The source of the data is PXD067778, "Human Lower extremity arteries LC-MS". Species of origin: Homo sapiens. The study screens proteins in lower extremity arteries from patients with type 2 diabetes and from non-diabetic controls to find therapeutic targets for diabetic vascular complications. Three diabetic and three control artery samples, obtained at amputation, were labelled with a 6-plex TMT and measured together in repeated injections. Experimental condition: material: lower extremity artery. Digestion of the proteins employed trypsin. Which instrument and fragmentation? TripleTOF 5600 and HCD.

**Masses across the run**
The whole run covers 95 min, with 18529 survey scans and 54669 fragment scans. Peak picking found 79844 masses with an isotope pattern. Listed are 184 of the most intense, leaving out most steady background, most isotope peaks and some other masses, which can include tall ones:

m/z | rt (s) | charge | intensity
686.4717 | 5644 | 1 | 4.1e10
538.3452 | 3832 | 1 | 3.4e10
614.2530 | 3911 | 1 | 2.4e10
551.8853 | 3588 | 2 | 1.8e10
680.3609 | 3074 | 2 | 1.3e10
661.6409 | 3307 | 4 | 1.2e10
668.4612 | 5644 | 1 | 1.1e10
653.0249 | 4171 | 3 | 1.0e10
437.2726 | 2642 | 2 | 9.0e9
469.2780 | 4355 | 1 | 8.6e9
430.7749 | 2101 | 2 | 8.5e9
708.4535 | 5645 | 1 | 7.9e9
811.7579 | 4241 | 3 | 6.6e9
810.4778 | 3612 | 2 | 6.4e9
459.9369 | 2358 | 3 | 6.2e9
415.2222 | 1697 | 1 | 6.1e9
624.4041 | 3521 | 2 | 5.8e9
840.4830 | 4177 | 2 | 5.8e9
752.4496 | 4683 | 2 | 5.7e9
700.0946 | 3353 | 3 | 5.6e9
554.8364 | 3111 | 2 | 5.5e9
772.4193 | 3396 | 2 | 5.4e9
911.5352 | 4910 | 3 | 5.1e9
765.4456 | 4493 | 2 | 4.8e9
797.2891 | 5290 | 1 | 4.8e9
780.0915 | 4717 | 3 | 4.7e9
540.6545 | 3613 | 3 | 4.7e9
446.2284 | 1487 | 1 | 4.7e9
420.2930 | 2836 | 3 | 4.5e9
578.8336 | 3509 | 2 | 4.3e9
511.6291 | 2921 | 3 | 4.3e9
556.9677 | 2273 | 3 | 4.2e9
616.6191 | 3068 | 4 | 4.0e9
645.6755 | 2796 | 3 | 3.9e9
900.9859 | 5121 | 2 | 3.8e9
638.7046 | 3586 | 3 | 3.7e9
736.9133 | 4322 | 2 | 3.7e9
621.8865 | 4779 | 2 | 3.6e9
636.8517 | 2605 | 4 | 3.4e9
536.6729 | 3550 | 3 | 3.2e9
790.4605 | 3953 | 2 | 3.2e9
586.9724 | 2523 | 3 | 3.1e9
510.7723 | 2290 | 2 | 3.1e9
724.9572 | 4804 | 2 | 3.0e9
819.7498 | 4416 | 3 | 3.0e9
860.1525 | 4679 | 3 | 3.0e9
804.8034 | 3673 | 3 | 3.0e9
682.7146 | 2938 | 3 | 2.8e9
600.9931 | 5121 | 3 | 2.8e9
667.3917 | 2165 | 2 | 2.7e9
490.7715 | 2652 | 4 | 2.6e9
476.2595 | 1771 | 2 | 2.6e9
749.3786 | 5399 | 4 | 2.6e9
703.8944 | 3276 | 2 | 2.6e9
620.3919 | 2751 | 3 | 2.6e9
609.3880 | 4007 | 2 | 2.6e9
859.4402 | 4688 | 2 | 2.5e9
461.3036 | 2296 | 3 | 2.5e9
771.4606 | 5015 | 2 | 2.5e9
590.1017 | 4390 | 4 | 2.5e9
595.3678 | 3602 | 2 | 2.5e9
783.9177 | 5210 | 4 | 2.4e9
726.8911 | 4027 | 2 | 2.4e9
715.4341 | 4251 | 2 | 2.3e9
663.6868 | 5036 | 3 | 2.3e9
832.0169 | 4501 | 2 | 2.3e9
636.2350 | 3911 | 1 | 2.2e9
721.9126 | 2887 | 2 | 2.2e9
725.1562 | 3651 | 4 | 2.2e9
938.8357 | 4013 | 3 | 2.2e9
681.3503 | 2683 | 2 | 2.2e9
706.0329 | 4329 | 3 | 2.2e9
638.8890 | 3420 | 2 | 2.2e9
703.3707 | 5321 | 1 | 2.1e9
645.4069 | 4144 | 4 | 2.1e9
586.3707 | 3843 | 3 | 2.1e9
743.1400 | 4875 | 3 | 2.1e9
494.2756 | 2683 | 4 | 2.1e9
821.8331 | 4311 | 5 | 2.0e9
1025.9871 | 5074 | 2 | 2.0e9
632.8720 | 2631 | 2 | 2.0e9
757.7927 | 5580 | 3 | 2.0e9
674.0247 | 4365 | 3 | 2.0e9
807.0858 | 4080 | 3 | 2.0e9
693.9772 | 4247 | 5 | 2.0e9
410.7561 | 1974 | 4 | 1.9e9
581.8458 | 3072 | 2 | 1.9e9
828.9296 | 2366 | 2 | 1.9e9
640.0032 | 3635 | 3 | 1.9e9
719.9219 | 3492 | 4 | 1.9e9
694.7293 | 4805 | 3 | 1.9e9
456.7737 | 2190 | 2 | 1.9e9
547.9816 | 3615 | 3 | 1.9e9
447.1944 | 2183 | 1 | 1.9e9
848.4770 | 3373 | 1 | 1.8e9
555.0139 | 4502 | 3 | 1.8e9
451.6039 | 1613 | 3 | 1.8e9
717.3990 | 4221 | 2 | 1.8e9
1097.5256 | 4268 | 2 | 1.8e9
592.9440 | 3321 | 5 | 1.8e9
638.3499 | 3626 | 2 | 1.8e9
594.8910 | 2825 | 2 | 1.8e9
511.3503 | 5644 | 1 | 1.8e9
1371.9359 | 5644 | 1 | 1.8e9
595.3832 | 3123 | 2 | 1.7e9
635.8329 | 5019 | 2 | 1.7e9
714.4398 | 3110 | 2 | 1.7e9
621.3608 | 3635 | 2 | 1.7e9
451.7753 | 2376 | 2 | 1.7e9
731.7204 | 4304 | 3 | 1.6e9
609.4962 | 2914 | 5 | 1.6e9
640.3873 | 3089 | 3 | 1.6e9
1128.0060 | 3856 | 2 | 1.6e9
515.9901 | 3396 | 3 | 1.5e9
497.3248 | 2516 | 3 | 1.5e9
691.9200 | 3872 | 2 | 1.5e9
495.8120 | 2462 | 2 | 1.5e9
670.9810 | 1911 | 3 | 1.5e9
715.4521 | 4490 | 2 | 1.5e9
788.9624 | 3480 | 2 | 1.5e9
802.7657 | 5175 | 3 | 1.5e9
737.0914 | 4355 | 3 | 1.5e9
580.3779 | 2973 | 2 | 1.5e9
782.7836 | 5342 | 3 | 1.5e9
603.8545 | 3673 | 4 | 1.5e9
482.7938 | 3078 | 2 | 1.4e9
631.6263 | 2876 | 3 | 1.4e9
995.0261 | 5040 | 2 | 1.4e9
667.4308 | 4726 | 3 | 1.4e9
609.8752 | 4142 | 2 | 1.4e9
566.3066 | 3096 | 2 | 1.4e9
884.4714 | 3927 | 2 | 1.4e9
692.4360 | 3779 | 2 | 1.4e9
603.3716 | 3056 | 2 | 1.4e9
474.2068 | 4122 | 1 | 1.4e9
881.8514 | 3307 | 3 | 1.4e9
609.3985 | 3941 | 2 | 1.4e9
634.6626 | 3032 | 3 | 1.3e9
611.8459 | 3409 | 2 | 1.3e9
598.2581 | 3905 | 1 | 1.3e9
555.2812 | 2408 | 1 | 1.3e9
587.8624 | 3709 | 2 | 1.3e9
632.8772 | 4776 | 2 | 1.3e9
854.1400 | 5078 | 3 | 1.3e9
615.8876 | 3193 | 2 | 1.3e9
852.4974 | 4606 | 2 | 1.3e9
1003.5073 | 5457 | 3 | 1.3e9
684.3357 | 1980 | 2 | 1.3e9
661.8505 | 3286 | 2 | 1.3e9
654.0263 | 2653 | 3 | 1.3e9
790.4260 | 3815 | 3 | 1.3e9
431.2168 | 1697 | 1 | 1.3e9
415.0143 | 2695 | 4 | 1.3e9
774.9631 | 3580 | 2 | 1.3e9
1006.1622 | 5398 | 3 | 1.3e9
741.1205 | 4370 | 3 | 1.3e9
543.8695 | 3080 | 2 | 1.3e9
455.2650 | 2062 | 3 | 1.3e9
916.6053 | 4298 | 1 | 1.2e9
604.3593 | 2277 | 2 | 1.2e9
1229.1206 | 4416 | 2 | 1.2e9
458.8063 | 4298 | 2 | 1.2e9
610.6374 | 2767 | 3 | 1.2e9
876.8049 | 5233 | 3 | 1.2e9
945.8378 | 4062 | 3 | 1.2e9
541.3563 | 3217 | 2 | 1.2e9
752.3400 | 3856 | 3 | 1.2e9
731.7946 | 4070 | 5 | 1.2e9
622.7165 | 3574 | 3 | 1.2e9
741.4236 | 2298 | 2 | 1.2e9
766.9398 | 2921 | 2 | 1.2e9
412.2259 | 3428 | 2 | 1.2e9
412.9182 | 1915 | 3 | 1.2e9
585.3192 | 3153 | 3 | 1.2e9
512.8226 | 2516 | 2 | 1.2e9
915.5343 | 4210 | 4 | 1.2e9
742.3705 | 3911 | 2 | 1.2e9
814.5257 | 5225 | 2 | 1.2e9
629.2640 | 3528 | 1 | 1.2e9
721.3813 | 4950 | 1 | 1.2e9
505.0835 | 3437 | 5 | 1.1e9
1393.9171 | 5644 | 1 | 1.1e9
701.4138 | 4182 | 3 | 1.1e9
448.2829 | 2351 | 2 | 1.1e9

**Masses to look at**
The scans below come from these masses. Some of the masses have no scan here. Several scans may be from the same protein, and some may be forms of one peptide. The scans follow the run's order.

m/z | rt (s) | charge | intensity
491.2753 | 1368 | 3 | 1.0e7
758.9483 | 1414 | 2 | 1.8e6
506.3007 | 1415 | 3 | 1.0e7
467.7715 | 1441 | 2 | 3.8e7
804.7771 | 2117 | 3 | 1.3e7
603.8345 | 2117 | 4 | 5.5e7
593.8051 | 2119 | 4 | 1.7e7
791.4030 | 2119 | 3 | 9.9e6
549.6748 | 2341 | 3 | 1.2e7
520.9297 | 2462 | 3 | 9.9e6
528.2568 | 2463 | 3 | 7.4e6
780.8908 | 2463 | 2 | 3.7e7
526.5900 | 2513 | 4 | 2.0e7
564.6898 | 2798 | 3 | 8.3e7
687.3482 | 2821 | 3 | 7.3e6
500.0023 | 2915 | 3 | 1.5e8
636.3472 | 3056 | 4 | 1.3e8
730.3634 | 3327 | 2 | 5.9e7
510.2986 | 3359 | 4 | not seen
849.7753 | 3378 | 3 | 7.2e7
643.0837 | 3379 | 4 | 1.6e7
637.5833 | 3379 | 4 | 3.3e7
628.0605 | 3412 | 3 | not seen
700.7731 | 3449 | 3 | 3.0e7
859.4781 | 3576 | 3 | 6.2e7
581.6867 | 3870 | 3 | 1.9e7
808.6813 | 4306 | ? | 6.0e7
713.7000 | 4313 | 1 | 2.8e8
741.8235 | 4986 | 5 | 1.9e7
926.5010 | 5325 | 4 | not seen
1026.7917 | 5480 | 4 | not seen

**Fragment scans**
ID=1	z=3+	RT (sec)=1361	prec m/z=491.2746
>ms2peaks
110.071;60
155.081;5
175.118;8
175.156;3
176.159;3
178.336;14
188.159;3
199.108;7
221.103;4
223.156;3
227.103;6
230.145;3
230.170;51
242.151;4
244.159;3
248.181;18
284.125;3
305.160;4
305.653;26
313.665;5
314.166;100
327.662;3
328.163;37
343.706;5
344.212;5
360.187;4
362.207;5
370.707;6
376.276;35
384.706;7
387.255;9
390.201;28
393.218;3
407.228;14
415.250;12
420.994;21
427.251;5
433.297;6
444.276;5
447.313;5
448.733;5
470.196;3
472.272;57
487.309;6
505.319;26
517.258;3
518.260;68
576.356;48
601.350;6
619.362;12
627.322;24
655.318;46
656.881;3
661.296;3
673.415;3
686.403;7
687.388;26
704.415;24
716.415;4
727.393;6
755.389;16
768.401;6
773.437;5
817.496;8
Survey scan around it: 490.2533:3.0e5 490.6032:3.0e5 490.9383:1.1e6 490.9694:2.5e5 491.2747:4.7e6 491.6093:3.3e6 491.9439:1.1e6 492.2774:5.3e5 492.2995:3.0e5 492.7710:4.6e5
Best match: [TMT6plex]-C[Carbamidomethyl]QHLQAEK[TMT6plex] (0.99)
What each peak is: 110.071 [H immonium] | 230.170 [whole tag] | 242.151 [internal-LQ] | 244.159 [y2-H2O^2] | 328.163 [b3^2] | 343.706 [y4-H2O^2] | 362.207 [a1] | 376.276 [y1] | 384.706 [b4^2] | 390.201 [b1] | 448.733 [b5^2] | 487.309 [y2-H2O] | 505.319 [y2] | 518.260 [b2] | 576.356 [y3] | 627.322 [a3] | 655.318 [b3] | 686.403 [y4-H2O] | 687.388 [y4-NH3] | 704.415 [y4] | 768.401 [b4] | 817.496 [y5]

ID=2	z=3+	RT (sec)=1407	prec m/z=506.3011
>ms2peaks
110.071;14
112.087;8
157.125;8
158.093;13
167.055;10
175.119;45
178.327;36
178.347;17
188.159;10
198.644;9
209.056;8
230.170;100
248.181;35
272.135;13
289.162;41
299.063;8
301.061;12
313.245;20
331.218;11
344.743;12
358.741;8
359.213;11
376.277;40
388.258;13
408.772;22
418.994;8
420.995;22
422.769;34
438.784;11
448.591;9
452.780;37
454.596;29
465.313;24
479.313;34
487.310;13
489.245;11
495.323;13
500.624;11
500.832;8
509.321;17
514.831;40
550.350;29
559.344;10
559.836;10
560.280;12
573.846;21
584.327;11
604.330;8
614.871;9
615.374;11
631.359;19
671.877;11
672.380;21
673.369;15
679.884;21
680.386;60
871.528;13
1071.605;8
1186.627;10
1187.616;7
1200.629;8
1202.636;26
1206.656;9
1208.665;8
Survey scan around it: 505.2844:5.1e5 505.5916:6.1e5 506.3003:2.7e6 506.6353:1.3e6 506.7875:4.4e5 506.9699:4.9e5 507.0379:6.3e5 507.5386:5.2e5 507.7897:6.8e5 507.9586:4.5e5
Best match: [TMT6plex]-EK[TMT6plex]QLAAENR (0.99)
What each peak is: 112.087 [R-NH3 immonium] | 158.093 [y1-NH3] | 175.119 [y1] | 230.170 [whole tag] | 272.135 [y2-NH3] | 289.162 [y2] | 331.218 [a1] | 358.741 [b2^2] | 359.213 [b1] | 422.769 [b3^2] | 479.313 [b4^2] | 489.245 [y4] | 500.624 [precursor-NH3^3] | 514.831 [b5^2] | 550.350 [b6^2] | 560.280 [y5] | 614.871 [b7^2] | 615.374 [b7^2 isotope] | 673.369 [y6]

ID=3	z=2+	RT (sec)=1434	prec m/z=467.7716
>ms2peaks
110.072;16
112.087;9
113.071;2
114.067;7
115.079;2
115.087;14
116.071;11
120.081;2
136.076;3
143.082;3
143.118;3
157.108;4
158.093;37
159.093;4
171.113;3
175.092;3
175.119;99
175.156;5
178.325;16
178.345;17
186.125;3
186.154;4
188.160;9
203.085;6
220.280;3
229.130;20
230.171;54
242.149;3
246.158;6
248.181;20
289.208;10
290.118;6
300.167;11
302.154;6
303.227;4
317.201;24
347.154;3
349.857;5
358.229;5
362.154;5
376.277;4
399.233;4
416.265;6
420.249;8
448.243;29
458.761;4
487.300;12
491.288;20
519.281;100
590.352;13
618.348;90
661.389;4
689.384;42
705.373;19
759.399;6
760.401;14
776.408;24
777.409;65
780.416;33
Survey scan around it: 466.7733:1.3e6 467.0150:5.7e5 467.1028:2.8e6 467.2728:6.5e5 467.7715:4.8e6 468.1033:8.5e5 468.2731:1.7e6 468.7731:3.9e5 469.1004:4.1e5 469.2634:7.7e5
Best match: [TMT6plex]-SMAVAAR (0.99)
What each peak is: 112.087 [R-NH3 immonium] | 115.087 [internal-AA-CO] | 143.082 [internal-AA] | 143.118 [internal-AV-CO] | 157.108 [y1-H2O] | 158.093 [y1-NH3] | 171.113 [internal-AV] | 175.119 [y1] | 203.085 [internal-MA] | 229.130 [y2-NH3] | 230.171 [whole tag] | 242.149 [internal-AVA] | 246.158 [y2] | 289.208 [a1] | 300.167 [y3-NH3] | 302.154 [internal-MAV] | 317.201 [b1] | 399.233 [y4-NH3] | 416.265 [y4] | 420.249 [a2] | 448.243 [b2] | 458.761 [precursor-H2O^2] | 487.300 [y5] | 491.288 [a3] | 519.281 [b3] | 590.352 [a4] | 618.348 [b4] | 661.389 [a5] | 689.384 [b5]

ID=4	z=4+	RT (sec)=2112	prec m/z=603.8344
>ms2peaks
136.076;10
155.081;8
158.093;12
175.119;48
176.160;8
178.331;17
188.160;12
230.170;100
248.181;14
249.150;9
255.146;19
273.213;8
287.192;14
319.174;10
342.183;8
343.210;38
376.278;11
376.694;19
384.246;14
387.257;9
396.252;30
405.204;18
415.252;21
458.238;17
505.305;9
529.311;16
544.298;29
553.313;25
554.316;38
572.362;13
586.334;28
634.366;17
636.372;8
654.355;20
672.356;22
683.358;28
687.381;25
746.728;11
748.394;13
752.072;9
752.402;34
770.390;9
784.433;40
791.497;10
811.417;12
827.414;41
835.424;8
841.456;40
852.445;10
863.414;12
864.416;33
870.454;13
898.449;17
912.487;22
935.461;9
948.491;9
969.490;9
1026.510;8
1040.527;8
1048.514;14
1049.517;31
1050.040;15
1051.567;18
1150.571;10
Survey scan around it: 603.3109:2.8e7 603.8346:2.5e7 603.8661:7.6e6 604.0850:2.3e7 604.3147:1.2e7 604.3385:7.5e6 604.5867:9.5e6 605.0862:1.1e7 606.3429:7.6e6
Best match: [TMT6plex]-NAEQYK[TMT6plex]DQADK[TMT6plex]ASTR (0.99)
What each peak is: 136.076 [Y immonium] | 158.093 [y1-NH3] | 175.119 [y1] | 230.170 [whole tag] | 387.257 [a2] | 396.252 [y5^2] | 415.252 [b2] | 544.298 [b3] | 553.313 [y8^2] | 654.355 [b7^2] | 672.356 [b4] | 791.497 [y5] | 811.417 [b10^2] | 835.424 [b5]

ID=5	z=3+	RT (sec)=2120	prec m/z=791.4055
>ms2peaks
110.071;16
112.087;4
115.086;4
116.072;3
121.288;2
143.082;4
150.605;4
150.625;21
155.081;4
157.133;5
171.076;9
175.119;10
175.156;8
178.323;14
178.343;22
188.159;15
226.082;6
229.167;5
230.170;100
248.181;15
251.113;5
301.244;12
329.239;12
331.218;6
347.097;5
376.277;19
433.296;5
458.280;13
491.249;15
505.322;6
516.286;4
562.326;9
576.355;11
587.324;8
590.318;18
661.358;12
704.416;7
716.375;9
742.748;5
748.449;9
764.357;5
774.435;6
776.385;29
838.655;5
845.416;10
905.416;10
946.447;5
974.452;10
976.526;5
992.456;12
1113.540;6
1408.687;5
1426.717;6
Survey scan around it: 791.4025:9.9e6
Against scan 1, the neutral mass is about 900.39 Da heavier. Recurring here: that scan's y1, y2, y3 and y4.
Best match: [TMT6plex]-VEEEEERC[Carbamidomethyl]QHLQAEK[TMT6plex] (0.99)
What each peak is: 110.071 [H immonium] | 112.087 [R-NH3 immonium] | 230.170 [whole tag] | 301.244 [a1] | 329.239 [b1] | 376.277 [y1] | 458.280 [b2] | 505.322 [y2] | 576.355 [y3] | 587.324 [b3] | 704.416 [y4] | 716.375 [b4] | 845.416 [b5] | 974.452 [b6] | 1113.540 [b7-NH3]

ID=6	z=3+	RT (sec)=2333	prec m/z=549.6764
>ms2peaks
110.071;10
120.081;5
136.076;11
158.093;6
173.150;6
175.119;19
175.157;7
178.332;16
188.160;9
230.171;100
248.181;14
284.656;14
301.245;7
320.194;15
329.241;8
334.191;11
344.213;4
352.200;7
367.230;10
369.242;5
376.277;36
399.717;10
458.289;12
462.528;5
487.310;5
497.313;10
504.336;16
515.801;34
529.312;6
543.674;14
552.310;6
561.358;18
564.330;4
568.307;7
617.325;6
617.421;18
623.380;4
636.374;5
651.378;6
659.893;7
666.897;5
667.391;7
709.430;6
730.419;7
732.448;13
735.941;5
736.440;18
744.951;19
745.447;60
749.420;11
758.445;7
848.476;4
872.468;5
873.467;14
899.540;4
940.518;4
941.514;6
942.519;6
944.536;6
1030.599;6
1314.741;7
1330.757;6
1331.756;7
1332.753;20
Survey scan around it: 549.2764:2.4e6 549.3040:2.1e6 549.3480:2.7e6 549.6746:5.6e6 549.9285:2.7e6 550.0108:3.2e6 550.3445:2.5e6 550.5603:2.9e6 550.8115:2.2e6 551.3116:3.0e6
Best match: [TMT6plex]-VNK[TMT6plex]DDIQK[TMT6plex] (0.99)
What each peak is: 230.171 [whole tag] | 301.245 [a1] | 329.241 [b1] | 376.277 [y1] | 458.289 [b4^2] | 487.310 [y2-NH3] | 504.336 [y2] | 515.801 [b5^2] | 543.674 [precursor-H2O^3] | 617.421 [y3] | 636.374 [b7^2] | 651.378 [y7-NH3^2] | 659.893 [y7^2] | 732.448 [y4] | 1030.599 [b5]

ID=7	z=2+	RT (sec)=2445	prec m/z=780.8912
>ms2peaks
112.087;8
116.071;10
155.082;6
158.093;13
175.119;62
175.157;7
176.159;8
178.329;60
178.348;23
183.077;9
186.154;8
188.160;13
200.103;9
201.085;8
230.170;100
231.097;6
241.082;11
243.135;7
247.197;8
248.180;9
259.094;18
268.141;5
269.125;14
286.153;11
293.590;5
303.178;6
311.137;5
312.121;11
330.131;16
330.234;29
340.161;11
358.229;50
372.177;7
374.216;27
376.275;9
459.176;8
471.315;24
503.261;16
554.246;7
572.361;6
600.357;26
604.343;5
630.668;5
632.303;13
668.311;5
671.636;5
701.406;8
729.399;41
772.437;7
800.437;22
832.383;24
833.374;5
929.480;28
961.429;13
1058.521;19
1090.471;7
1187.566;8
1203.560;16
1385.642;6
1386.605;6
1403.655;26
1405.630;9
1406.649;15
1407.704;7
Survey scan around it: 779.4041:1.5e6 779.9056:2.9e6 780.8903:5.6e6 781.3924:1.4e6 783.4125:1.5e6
Best match: [TMT6plex]-QLEEAEEEAQR (0.99)
What each peak is: 112.087 [R-NH3 immonium] | 158.093 [y1-NH3] | 175.119 [y1] | 200.103 [internal-AQ] | 230.170 [whole tag] | 231.097 [internal-EE-CO] | 241.082 [internal-EE-H2O] | 243.135 [internal-LE] | 259.094 [internal-EE] | 286.153 [y2-NH3] | 303.178 [y2] | 312.121 [internal-EEA-H2O] | 330.131 [internal-EEA] | 330.234 [a1] | 358.229 [b1] | 372.177 [internal-LEE] | 374.216 [y3] | 459.176 [internal-EEAE] | 471.315 [b2] | 503.261 [y4] | 572.361 [a3] | 600.357 [b3] | 632.303 [y5] | 701.406 [a4] | 729.399 [b4] | 800.437 [b5] | 832.383 [y7] | 929.480 [b6] | 961.429 [y8] | 1058.521 [b7] | 1090.471 [y9] | 1187.566 [b8] | 1203.560 [y10]

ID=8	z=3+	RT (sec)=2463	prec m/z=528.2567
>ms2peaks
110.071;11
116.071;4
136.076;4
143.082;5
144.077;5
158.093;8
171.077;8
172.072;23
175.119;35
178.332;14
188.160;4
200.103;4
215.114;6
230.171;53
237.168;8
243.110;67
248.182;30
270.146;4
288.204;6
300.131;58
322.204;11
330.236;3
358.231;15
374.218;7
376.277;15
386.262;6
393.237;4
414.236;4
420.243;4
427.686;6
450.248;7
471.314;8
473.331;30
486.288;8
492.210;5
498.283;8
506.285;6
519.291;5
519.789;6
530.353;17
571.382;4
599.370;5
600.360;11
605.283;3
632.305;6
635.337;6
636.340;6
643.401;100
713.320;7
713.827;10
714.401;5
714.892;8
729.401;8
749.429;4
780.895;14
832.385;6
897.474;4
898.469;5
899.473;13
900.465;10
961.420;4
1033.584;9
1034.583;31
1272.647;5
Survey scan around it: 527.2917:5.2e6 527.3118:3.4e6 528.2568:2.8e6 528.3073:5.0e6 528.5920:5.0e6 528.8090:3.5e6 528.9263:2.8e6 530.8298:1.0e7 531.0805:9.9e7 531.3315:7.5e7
Best match: [TMT6plex]-QLEEAEEEAQR, carrying a sodium ion in place of a proton (+21.982 Da) at an undetermined site (0.40)
What each peak is: 158.093 [y1-NH3] | 175.119 [y1] | 230.171 [whole tag] | 330.236 [a1] | 358.231 [b1] | 374.218 [y3] | 427.686 [y7^2] | 471.314 [b2] | 492.210 [y8^2] | 600.360 [b3] | 729.401 [b4]

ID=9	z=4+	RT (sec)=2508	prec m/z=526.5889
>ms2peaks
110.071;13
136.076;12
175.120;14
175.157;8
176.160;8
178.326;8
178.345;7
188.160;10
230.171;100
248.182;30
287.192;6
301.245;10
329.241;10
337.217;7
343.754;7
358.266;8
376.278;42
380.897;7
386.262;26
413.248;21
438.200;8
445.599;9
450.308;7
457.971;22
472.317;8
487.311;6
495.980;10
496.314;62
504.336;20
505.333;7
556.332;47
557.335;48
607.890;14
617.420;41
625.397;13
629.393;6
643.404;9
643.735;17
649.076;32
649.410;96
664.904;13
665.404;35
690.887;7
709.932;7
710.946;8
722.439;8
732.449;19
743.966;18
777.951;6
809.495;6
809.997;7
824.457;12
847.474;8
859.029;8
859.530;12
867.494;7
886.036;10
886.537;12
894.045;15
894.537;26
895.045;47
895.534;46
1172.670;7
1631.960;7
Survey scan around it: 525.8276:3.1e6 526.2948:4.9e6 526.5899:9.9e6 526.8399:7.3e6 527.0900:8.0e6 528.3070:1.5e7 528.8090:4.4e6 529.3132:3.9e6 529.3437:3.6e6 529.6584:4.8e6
Relative to scan 6, this peptide measures about 456.32 Da heavier. The peaks in common include scan 6's b1, y1, y2, y3 and y4. Shifted by that mass, divided by the ion's charge: scan 6's b5^2 to 743.966 (b7^2 here).
Best match: [TMT6plex]-VK[TMT6plex]VNK[TMT6plex]DDIQK[TMT6plex] (0.99)
What each peak is: 230.171 [whole tag] | 301.245 [a1] | 329.241 [b1] | 343.754 [b2^2] | 358.266 [y1-H2O] | 376.278 [y1] | 450.308 [b4^2] | 457.971 [b6^3] | 487.311 [y2-NH3] | 496.314 [b7^3] | 504.336 [y2] | 617.420 [y3] | 732.449 [y4] | 743.966 [b7^2] | 847.474 [y5]

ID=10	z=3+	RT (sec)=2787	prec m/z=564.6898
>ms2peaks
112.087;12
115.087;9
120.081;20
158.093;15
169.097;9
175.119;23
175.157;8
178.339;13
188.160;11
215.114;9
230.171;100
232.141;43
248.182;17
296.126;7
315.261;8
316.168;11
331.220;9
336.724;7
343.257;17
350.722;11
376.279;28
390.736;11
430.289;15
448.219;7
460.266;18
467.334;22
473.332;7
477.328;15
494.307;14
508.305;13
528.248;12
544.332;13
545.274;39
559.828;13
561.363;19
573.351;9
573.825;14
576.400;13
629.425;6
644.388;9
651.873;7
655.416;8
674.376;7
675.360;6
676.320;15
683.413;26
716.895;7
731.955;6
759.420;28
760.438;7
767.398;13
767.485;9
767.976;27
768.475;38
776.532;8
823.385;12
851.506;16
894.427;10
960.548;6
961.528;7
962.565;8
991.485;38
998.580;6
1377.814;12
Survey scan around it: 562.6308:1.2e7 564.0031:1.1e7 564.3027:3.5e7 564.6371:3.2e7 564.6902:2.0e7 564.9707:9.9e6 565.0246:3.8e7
Best match: [TMT6plex]-TELADK[TMT6plex]VTK[TMT6plex] (0.99)
What each peak is: 230.171 [whole tag] | 331.220 [b1] | 376.279 [y1] | 460.266 [b2] | 467.334 [y4^2] | 477.328 [y2] | 573.351 [b3] | 576.400 [y3] | 644.388 [b4] | 759.420 [b5]

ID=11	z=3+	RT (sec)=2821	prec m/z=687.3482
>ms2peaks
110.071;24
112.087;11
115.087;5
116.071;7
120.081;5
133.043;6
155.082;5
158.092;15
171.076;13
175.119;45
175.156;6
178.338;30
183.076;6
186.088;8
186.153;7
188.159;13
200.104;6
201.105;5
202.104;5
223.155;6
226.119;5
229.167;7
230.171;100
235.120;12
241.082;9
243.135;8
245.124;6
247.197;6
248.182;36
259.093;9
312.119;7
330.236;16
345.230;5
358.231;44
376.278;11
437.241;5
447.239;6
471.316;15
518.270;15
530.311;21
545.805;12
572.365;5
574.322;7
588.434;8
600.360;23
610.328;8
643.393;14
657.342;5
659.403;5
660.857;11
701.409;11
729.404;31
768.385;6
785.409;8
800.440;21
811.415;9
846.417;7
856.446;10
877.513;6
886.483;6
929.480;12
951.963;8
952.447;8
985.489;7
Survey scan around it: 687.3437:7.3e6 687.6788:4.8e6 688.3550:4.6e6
Compared with scan 7, the neutral mass is about 499.25 Da heavier. Recurring here: that scan's b1, b2, b3, b4, b5, b6 and y1.
Best match: [TMT6plex]-QLEEAEEEAQRANASR (0.99)
What each peak is: 112.087 [R-NH3 immonium] | 158.092 [y1-NH3] | 175.119 [y1] | 230.171 [whole tag] | 245.124 [y2-NH3] | 330.236 [a1] | 358.231 [b1] | 437.241 [y8^2] | 447.239 [y4] | 471.316 [b2] | 518.270 [y5] | 572.365 [a3] | 600.360 [b3] | 657.342 [y6-NH3] | 701.409 [a4] | 729.404 [b4] | 785.409 [y7-NH3] | 800.440 [b5] | 856.446 [y8-NH3] | 929.480 [b6] | 985.489 [y9-NH3]

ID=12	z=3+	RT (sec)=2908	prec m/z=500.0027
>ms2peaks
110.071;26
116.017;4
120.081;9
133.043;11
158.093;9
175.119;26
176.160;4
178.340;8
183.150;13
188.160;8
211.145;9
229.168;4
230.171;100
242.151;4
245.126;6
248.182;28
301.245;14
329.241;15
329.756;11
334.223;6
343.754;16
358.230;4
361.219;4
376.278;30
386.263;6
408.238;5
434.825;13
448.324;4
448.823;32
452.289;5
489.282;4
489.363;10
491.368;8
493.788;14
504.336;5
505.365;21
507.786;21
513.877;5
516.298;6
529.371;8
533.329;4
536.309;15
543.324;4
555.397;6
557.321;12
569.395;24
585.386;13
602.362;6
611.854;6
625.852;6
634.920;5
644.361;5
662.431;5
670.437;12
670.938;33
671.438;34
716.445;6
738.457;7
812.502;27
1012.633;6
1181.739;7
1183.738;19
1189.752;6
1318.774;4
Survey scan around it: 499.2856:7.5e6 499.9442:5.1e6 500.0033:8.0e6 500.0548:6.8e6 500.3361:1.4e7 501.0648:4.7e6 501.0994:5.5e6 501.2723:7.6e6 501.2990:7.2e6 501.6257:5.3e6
Best match: [TMT6plex]-VK[TMT6plex]PLLQVSR (0.99)
What each peak is: 158.093 [y1-NH3] | 175.119 [y1] | 230.171 [whole tag] | 245.126 [y2-NH3] | 301.245 [a1] | 329.241 [b1] | 343.754 [b2^2] | 358.230 [y6^2] | 361.219 [y3] | 448.823 [b4^2] | 452.289 [internal-PLLQ] | 489.282 [y4] | 505.365 [b5^2] | 569.395 [b6^2] | 585.386 [y8^2] | 602.362 [y5] | 812.502 [y7]

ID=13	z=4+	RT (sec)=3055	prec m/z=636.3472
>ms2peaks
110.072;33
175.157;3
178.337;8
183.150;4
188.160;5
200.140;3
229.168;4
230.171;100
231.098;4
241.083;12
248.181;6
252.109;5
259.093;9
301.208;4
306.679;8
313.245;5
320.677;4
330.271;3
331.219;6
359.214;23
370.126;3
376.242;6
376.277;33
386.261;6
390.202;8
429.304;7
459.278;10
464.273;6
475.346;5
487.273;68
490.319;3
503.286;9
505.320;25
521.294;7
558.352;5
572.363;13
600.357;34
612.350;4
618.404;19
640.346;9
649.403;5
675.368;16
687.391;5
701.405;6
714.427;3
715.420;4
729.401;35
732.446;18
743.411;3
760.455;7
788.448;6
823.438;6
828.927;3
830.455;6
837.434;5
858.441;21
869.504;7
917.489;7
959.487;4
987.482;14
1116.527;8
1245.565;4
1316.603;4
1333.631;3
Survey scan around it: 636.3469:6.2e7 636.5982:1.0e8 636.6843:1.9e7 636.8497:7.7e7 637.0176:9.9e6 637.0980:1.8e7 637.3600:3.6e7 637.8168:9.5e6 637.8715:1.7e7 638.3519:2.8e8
Best match: [TMT6plex]-EQLEEEEEAK[TMT6plex]HNLEK[TMT6plex] (0.99)
What each peak is: 110.072 [H immonium] | 230.171 [whole tag] | 231.098 [internal-EE-CO] | 241.083 [internal-EE-H2O] | 252.109 [internal-HN] | 259.093 [internal-EE] | 331.219 [a1] | 359.214 [b1] | 376.277 [y1] | 429.304 [internal-AK[TMT6plex]] | 459.278 [a2] | 487.273 [b2] | 505.320 [y2] | 572.363 [a3] | 600.357 [b3] | 618.404 [y3] | 649.403 [y7^2] | 687.391 [internal-EEAK[TMT6plex]] | 701.405 [a4] | 714.427 [y4-H2O] | 715.420 [y4-NH3] | 729.401 [b4] | 732.446 [y4] | 828.927 [b10-NH3^2] | 837.434 [b10^2] | 858.441 [b5] | 869.504 [y5] | 959.487 [a6] | 987.482 [b6] | 1116.527 [b7] | 1245.565 [b8] | 1316.603 [b9]

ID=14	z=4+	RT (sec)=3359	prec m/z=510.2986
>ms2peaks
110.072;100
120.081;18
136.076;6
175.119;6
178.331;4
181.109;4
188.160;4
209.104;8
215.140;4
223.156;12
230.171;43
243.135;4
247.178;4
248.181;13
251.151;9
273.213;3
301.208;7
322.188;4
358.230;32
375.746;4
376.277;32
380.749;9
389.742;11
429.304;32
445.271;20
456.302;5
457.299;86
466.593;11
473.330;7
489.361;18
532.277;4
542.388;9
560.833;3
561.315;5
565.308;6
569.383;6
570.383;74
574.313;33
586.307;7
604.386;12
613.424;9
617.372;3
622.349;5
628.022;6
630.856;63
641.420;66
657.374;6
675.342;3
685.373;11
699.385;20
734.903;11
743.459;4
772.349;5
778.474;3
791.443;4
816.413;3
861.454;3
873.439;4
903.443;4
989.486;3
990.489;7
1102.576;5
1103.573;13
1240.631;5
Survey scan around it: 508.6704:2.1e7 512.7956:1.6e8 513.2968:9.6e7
Best match: [TMT6plex]-AGVLAHLEEERDLK[TMT6plex] (0.99)
What each peak is: 110.072 [H immonium] | 181.109 [internal-AH-CO] | 209.104 [internal-AH] | 215.140 [internal-LE-CO] | 223.156 [internal-HL-CO] | 230.171 [whole tag] | 243.135 [internal-LE] | 251.151 [internal-HL] | 273.213 [a1] | 301.208 [b1] | 322.188 [internal-LAH] | 358.230 [b2] | 376.277 [y1] | 380.749 [y4^2] | 389.742 [b6^2] | 429.304 [a3] | 445.271 [y5^2] | 457.299 [b3] | 466.593 [y9^3] | 489.361 [y2] | 542.388 [a4] | 565.308 [y7-H2O^2] | 570.383 [b4] | 574.313 [y7^2] | 604.386 [y3] | 613.424 [a5] | 630.856 [y8^2] | 641.420 [b5] | 699.385 [y9^2] | 734.903 [y10^2] | 743.459 [y4-NH3] | 778.474 [b6] | 791.443 [y11^2]

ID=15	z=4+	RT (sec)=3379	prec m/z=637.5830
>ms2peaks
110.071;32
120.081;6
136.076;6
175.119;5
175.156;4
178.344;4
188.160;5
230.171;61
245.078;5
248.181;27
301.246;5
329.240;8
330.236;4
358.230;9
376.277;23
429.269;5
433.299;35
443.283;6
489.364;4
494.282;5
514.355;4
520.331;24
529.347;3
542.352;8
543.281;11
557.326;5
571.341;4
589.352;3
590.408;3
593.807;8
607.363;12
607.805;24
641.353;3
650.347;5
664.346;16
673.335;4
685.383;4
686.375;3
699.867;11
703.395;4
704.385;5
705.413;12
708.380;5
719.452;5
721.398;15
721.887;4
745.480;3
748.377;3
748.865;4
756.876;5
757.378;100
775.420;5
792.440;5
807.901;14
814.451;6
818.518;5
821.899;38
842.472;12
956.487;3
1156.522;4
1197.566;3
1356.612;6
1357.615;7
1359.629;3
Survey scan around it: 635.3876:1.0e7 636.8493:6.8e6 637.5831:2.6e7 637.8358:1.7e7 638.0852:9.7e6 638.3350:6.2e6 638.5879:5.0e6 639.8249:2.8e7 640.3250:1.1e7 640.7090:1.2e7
Best match: [TMT6plex]-QAQQERDELADEIANSSGK[TMT6plex] (0.99)
What each peak is: 230.171 [whole tag] | 245.078 [internal-DE] | 330.236 [a1] | 358.230 [b1] | 376.277 [y1] | 429.269 [b2] | 433.299 [y2] | 520.331 [y3] | 543.281 [b7^2] | 557.326 [b3] | 589.352 [y4-H2O] | 607.363 [y4] | 607.805 [b8^2] | 664.346 [b9^2] | 685.383 [b4] | 699.867 [b10^2] | 703.395 [y5-H2O] | 704.385 [y5-NH3] | 748.377 [b11-H2O^2] | 748.865 [b11-NH3^2] | 757.378 [b11^2] | 775.420 [y6-NH3] | 792.440 [y6] | 821.899 [b12^2] | 1197.566 [b8-NH3]

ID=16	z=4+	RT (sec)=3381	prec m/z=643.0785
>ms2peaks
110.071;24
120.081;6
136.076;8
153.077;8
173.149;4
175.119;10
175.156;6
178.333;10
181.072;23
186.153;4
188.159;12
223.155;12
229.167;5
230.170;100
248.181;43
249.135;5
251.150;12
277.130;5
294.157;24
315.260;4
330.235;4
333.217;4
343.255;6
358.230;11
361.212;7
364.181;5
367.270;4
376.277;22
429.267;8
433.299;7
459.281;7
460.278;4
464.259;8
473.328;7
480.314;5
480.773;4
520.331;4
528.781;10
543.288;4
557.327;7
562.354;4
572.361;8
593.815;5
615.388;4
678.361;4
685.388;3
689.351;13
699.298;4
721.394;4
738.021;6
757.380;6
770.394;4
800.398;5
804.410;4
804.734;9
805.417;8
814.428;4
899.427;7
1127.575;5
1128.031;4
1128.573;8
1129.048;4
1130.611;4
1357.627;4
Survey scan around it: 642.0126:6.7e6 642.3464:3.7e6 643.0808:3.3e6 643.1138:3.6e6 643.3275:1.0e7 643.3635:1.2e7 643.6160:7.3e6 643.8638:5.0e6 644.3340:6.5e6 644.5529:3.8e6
Relative to scan 15, this peptide measures about 21.98 Da heavier. The peaks in common include scan 15's b2, b3, b4, b7^2, b11^2, y1, y2 and y3.
Best match: [TMT6plex]-QAQQERDELADEIANSSGK[TMT6plex] and a sodium ion in place of a proton (+21.982 Da), position not fixed by the fragments (0.90)
What each peak is: 230.170 [whole tag] | 330.235 [a1] | 358.230 [b1] | 361.212 [y5^2] | 376.277 [y1] | 429.267 [b2] | 433.299 [y2] | 520.331 [y3] | 528.781 [y8^2] | 543.288 [b7^2] | 557.327 [b3] | 678.361 [y11^2] | 685.388 [b4] | 757.380 [b11^2] | 800.398 [y13^2] | 814.428 [b5]

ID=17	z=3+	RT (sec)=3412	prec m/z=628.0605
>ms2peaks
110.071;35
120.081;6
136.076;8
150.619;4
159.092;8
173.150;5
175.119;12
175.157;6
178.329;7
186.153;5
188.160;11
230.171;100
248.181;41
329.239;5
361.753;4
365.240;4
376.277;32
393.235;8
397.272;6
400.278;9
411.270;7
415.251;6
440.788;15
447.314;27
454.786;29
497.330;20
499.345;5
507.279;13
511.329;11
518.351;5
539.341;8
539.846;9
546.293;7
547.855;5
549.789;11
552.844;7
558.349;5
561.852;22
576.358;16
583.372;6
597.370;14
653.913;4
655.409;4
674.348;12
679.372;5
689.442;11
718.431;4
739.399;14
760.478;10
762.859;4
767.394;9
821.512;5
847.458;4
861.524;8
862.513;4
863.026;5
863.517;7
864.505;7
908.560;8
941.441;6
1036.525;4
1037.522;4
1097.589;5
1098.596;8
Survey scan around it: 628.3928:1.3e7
Best match: [TMT6plex]-YK[TMT6plex]ASITALEAK[TMT6plex] (0.99)
What each peak is: 136.076 [Y immonium] | 230.171 [whole tag] | 365.240 [a1] | 376.277 [y1] | 393.235 [b1] | 411.270 [b3^2] | 447.314 [y2] | 454.786 [b4^2] | 511.329 [b5^2] | 552.844 [b6-H2O^2] | 558.349 [y3-H2O] | 561.852 [b6^2] | 576.358 [y3] | 597.370 [b7^2] | 653.913 [b8^2] | 689.442 [y4] | 718.431 [b9^2] | 760.478 [y5] | 861.524 [y6] | 908.560 [b4]

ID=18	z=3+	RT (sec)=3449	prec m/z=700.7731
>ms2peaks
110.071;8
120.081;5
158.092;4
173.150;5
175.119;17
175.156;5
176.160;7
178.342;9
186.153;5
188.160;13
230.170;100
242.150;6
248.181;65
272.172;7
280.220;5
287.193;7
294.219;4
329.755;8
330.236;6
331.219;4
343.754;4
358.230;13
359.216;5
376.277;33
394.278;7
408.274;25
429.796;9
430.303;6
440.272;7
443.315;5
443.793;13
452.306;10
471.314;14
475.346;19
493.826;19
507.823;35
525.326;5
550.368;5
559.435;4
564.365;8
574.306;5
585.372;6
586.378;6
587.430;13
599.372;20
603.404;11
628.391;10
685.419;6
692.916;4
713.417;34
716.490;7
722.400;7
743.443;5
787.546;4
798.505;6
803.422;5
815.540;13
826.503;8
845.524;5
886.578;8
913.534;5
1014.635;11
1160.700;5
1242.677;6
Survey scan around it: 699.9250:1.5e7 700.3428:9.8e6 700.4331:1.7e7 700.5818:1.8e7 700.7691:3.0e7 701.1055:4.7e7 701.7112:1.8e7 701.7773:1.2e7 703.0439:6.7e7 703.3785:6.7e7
Best match: [TMT6plex]-K[TMT6plex]VEAQLQELQVK[TMT6plex] (0.99)
What each peak is: 230.170 [whole tag] | 294.219 [b1^2] | 343.754 [b2^2] | 376.277 [y1] | 408.274 [b3^2] | 443.793 [b4^2] | 475.346 [y2] | 507.823 [b5^2] | 559.435 [a1] | 564.365 [b6^2] | 586.378 [y3-NH3] | 587.430 [b1] | 603.404 [y3] | 628.391 [b7^2] | 692.916 [b8^2] | 716.490 [y4] | 787.546 [a3] | 815.540 [b3] | 845.524 [y5] | 886.578 [b4] | 1014.635 [b5]

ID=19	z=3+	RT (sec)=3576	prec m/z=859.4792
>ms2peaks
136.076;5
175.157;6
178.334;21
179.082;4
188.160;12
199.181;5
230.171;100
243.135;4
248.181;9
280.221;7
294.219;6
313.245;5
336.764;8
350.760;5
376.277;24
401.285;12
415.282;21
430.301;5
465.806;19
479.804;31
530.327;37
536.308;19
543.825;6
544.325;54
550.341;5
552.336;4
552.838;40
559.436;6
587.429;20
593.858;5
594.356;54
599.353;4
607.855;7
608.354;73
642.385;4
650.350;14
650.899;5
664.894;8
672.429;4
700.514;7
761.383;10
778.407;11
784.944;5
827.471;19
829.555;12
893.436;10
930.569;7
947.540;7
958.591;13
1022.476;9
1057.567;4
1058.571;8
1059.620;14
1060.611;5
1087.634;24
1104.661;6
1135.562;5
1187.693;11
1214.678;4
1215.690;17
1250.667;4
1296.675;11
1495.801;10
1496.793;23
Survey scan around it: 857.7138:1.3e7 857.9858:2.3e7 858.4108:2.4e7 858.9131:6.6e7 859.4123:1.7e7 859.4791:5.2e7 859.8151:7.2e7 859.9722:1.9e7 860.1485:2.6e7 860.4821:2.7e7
Best match: [TMT6plex]-K[TMT6plex]LEEEQIILEDQNC[Carbamidomethyl]K[TMT6plex] (0.99)
What each peak is: 230.171 [whole tag] | 243.135 [internal-LE] | 294.219 [b1^2] | 350.760 [b2^2] | 376.277 [y1] | 415.282 [b3^2] | 479.804 [b4^2] | 536.308 [y2] | 544.325 [b5^2] | 559.436 [a1] | 587.429 [b1] | 599.353 [b6-H2O^2] | 608.354 [b6^2] | 650.350 [y3] | 664.894 [b7^2] | 700.514 [b2] | 761.383 [y4-NH3] | 778.407 [y4] | 829.555 [b3] | 893.436 [y5] | 958.591 [b4] | 1022.476 [y6] | 1087.634 [b5] | 1135.562 [y7] | 1215.690 [b6]

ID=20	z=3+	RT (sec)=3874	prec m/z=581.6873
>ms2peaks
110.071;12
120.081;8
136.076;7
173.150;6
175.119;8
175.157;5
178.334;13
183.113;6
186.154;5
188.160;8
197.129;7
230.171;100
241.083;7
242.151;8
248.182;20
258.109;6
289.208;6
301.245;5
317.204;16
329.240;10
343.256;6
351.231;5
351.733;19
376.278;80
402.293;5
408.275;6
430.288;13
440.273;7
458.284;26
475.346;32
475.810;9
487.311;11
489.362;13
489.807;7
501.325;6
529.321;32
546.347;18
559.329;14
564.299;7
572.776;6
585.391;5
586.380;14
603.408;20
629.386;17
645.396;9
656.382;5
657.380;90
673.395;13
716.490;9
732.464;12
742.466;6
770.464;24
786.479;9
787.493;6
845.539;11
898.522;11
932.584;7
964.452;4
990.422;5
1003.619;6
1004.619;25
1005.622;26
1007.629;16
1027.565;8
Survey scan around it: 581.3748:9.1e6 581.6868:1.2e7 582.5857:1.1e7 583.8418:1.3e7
Against scan 18, the neutral mass is about 357.26 Da lighter. The peaks in common include that scan's y1, y2, y3, y4 and y5. Moved by the same mass: scan 18's b3 to 458.284 (b2 here), b4 to 529.321 (b3 here), b5 to 657.380 (b4 here).
Best match: [TMT6plex]-VEAQLQELQVK[TMT6plex] (0.99)
What each peak is: 230.171 [whole tag] | 242.151 [internal-QL] | 258.109 [internal-QE] | 301.245 [a1] | 329.240 [b1] | 376.278 [y1] | 430.288 [a2] | 440.273 [b2-H2O] | 458.284 [b2] | 475.346 [y2] | 501.325 [a3] | 529.321 [b3] | 586.380 [y3-NH3] | 603.408 [y3] | 629.386 [a4] | 657.380 [b4] | 716.490 [y4] | 742.466 [a5] | 770.464 [b5] | 845.539 [y5] | 898.522 [b6] | 1027.565 [b7]

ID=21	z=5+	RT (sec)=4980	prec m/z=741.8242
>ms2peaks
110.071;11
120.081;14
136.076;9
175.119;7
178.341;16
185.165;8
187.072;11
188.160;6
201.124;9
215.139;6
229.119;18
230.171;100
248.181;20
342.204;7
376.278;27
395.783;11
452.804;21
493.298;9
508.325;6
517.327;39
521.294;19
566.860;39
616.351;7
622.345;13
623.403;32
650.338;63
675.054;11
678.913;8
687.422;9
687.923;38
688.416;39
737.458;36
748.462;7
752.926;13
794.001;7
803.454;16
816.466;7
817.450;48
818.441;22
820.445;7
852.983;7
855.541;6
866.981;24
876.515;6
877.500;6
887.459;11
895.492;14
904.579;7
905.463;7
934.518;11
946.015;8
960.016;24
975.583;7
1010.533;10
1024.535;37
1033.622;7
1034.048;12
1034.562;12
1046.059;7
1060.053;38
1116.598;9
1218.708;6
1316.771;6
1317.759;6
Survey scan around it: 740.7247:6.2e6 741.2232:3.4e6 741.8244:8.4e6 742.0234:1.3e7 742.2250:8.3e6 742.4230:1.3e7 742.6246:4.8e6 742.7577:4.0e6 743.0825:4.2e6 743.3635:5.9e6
Best match: [TMT6plex]-SGFEPASLK[TMT6plex]EEVGEEAIVELVENGK[TMT6plex]K[TMT6plex] (0.99)
What each peak is: 120.081 [F immonium] | 187.072 [internal-GE] | 201.124 [internal-SL] | 229.119 [internal-EV] | 230.171 [whole tag] | 342.204 [internal-IVE] | 376.278 [y1] | 395.783 [y3^2] | 452.804 [y4^2] | 493.298 [a3] | 508.325 [y5-H2O^2] | 517.327 [y5^2] | 521.294 [b3] | 566.860 [y6^2] | 616.351 [internal-K[TMT6plex]EE] | 622.345 [a4] | 623.403 [y7^2] | 650.338 [b4] | 678.913 [y8-H2O^2] | 687.422 [internal-SLK[TMT6plex]E] | 687.923 [y8^2] | 737.458 [y9^2] | 752.926 [b10^2] | 794.001 [y10^2] | 817.450 [b11^2] | 866.981 [b12^2] | 895.492 [b13^2] | 905.463 [b7] | 960.016 [b14^2] | 1024.535 [b15^2] | 1060.053 [b16^2] | 1116.598 [b17^2]

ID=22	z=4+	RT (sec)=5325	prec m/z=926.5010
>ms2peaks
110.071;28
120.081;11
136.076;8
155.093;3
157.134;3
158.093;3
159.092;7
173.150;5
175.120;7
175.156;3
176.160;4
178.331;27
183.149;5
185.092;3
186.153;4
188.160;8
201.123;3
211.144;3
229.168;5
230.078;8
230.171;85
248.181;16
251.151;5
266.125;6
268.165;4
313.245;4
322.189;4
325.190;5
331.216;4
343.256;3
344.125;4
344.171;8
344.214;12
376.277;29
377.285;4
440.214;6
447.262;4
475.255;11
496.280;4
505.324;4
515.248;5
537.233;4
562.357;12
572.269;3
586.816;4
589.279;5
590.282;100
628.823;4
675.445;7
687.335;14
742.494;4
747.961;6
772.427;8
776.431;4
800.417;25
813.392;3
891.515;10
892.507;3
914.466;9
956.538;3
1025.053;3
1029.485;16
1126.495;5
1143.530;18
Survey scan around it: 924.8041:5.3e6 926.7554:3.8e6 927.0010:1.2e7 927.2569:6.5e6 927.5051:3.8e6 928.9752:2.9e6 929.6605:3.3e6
Best match: [TMT6plex]-NMDPLNDNIATLLHQSSDK[TMT6plex]FVSELWK[TMT6plex] (0.99)
What each peak is: 110.071 [H immonium] | 120.081 [F immonium] | 159.092 [W immonium] | 183.149 [internal-PL-CO] | 211.144 [internal-PL] | 230.078 [internal-ND] | 230.171 [whole tag] | 251.151 [internal-LH] | 266.125 [internal-HQ] | 325.190 [internal-PLN] | 344.214 [b1] | 376.277 [y1] | 440.214 [internal-DPLN] | 447.262 [a2] | 475.255 [b2] | 562.357 [y2] | 572.269 [b3-H2O] | 590.282 [b3] | 675.445 [y3] | 687.335 [b4] | 747.961 [y8^2] | 772.427 [a5] | 800.417 [b5] | 891.515 [y5] | 892.507 [y11^2] | 914.466 [b6] | 956.538 [y12^2] | 1025.053 [y13^2] | 1029.485 [b7] | 1126.495 [b8-NH3] | 1143.530 [b8]

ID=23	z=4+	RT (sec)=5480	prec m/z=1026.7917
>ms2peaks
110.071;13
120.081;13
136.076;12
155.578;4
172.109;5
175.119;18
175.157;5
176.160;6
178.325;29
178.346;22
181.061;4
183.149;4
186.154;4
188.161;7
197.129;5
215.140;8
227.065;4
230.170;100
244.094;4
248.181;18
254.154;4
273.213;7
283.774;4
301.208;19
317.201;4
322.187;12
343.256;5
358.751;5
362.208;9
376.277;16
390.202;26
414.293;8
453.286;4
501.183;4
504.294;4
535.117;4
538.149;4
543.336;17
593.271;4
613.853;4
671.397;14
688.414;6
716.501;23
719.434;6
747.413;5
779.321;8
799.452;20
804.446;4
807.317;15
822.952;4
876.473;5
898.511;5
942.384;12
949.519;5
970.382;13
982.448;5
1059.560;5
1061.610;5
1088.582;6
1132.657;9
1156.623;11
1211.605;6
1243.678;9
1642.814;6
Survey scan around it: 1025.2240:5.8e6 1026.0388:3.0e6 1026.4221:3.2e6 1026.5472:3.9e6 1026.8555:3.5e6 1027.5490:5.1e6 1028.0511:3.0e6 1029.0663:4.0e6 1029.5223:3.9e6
Best match: [TMT6plex]-ALEQQVEEMK[TMT6plex]TQLEELEDELQATEDAK[TMT6plex]LR (0.90)
What each peak is: 175.119 [y1] | 230.170 [whole tag] | 273.213 [a1] | 301.208 [b1] | 358.751 [y4^2] | 414.293 [b2] | 543.336 [b3] | 671.397 [b4] | 716.501 [y4] | 799.452 [b5] | 822.952 [b10^2] | 898.511 [b6] | 1059.560 [y16^2] | 1061.610 [y7] | 1132.657 [y8] | 1156.623 [b8] | 1243.678 [y9-NH3]

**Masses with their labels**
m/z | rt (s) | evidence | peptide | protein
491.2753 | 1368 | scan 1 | [TMT6plex]-C[Carbamidomethyl]QHLQAEK[TMT6plex] | MYH9
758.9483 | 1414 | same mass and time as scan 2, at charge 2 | [TMT6plex]-EK[TMT6plex]QLAAENR | MYH9
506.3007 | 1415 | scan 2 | [TMT6plex]-EK[TMT6plex]QLAAENR | MYH9
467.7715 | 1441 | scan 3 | [TMT6plex]-SMAVAAR | MYH9 (or a close relative)
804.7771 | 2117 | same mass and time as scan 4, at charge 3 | [TMT6plex]-NAEQYK[TMT6plex]DQADK[TMT6plex]ASTR | MYH9
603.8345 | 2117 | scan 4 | [TMT6plex]-NAEQYK[TMT6plex]DQADK[TMT6plex]ASTR | MYH9
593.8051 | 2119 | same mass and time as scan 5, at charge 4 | [TMT6plex]-VEEEEERC[Carbamidomethyl]QHLQAEK[TMT6plex] | MYH9
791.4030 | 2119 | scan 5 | [TMT6plex]-VEEEEERC[Carbamidomethyl]QHLQAEK[TMT6plex] | MYH9
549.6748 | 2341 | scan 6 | [TMT6plex]-VNK[TMT6plex]DDIQK[TMT6plex] | MYH9 (or a close relative)
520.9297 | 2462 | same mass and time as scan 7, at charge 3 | [TMT6plex]-QLEEAEEEAQR | MYH9
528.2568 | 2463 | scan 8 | [TMT6plex]-QLEEAEEEAQR with a sodium ion in place of a proton (+21.982 Da) (unlocalised) (only a guess) | MYH9, if the peptide is right
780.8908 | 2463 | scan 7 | [TMT6plex]-QLEEAEEEAQR | MYH9
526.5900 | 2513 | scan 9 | [TMT6plex]-VK[TMT6plex]VNK[TMT6plex]DDIQK[TMT6plex] | MYH9
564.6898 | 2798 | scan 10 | [TMT6plex]-TELADK[TMT6plex]VTK[TMT6plex] | MYH9
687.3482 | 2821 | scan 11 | [TMT6plex]-QLEEAEEEAQRANASR | MYH9
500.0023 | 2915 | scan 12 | [TMT6plex]-VK[TMT6plex]PLLQVSR | MYH9
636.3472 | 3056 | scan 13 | [TMT6plex]-EQLEEEEEAK[TMT6plex]HNLEK[TMT6plex] | MYH9
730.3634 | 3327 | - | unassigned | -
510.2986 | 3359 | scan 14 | [TMT6plex]-AGVLAHLEEERDLK[TMT6plex] | MYH9 (or a close relative)
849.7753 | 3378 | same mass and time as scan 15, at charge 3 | [TMT6plex]-QAQQERDELADEIANSSGK[TMT6plex] | MYH9
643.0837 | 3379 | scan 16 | [TMT6plex]-QAQQERDELADEIANSSGK[TMT6plex] with a sodium ion in place of a proton (+21.982 Da) (unlocalised) | MYH9
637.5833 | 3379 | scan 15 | [TMT6plex]-QAQQERDELADEIANSSGK[TMT6plex] | MYH9
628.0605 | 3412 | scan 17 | [TMT6plex]-YK[TMT6plex]ASITALEAK[TMT6plex] | MYH9
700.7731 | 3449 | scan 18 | [TMT6plex]-K[TMT6plex]VEAQLQELQVK[TMT6plex] | MYH9
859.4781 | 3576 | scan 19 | [TMT6plex]-K[TMT6plex]LEEEQIILEDQNC[Carbamidomethyl]K[TMT6plex] | MYH9
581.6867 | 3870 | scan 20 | [TMT6plex]-VEAQLQELQVK[TMT6plex] | MYH9
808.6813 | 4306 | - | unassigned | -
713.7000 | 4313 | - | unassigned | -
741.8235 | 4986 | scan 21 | [TMT6plex]-SGFEPASLK[TMT6plex]EEVGEEAIVELVENGK[TMT6plex]K[TMT6plex] | MYH9
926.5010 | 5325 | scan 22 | [TMT6plex]-NMDPLNDNIATLLHQSSDK[TMT6plex]FVSELWK[TMT6plex] | MYH9
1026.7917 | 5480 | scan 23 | [TMT6plex]-ALEQQVEEMK[TMT6plex]TQLEELEDELQATEDAK[TMT6plex]LR | MYH9

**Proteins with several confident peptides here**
- Scans 1, 2, 3, 4, 5, 6, 7, 9, 10, 11, 12, 13, 14, 15, 16, 17, 18, 19, 20, 21, 22 and 23: 21 peptides of Myosin-9 (MYH9, P35579). These scans cover residues 39-74, 588-613, 765-778, 834-842, 859-867, 924-938, 975-989, 1249-1260, 1269-1277, 1343-1357, 1529-1557, 1606-1612, 1698-1716, 1805-1815, 1857-1871 and 1878-1893 of its 1960 residues. 3 of the peptides could also come from a close relative. Scan 8 may belong here too.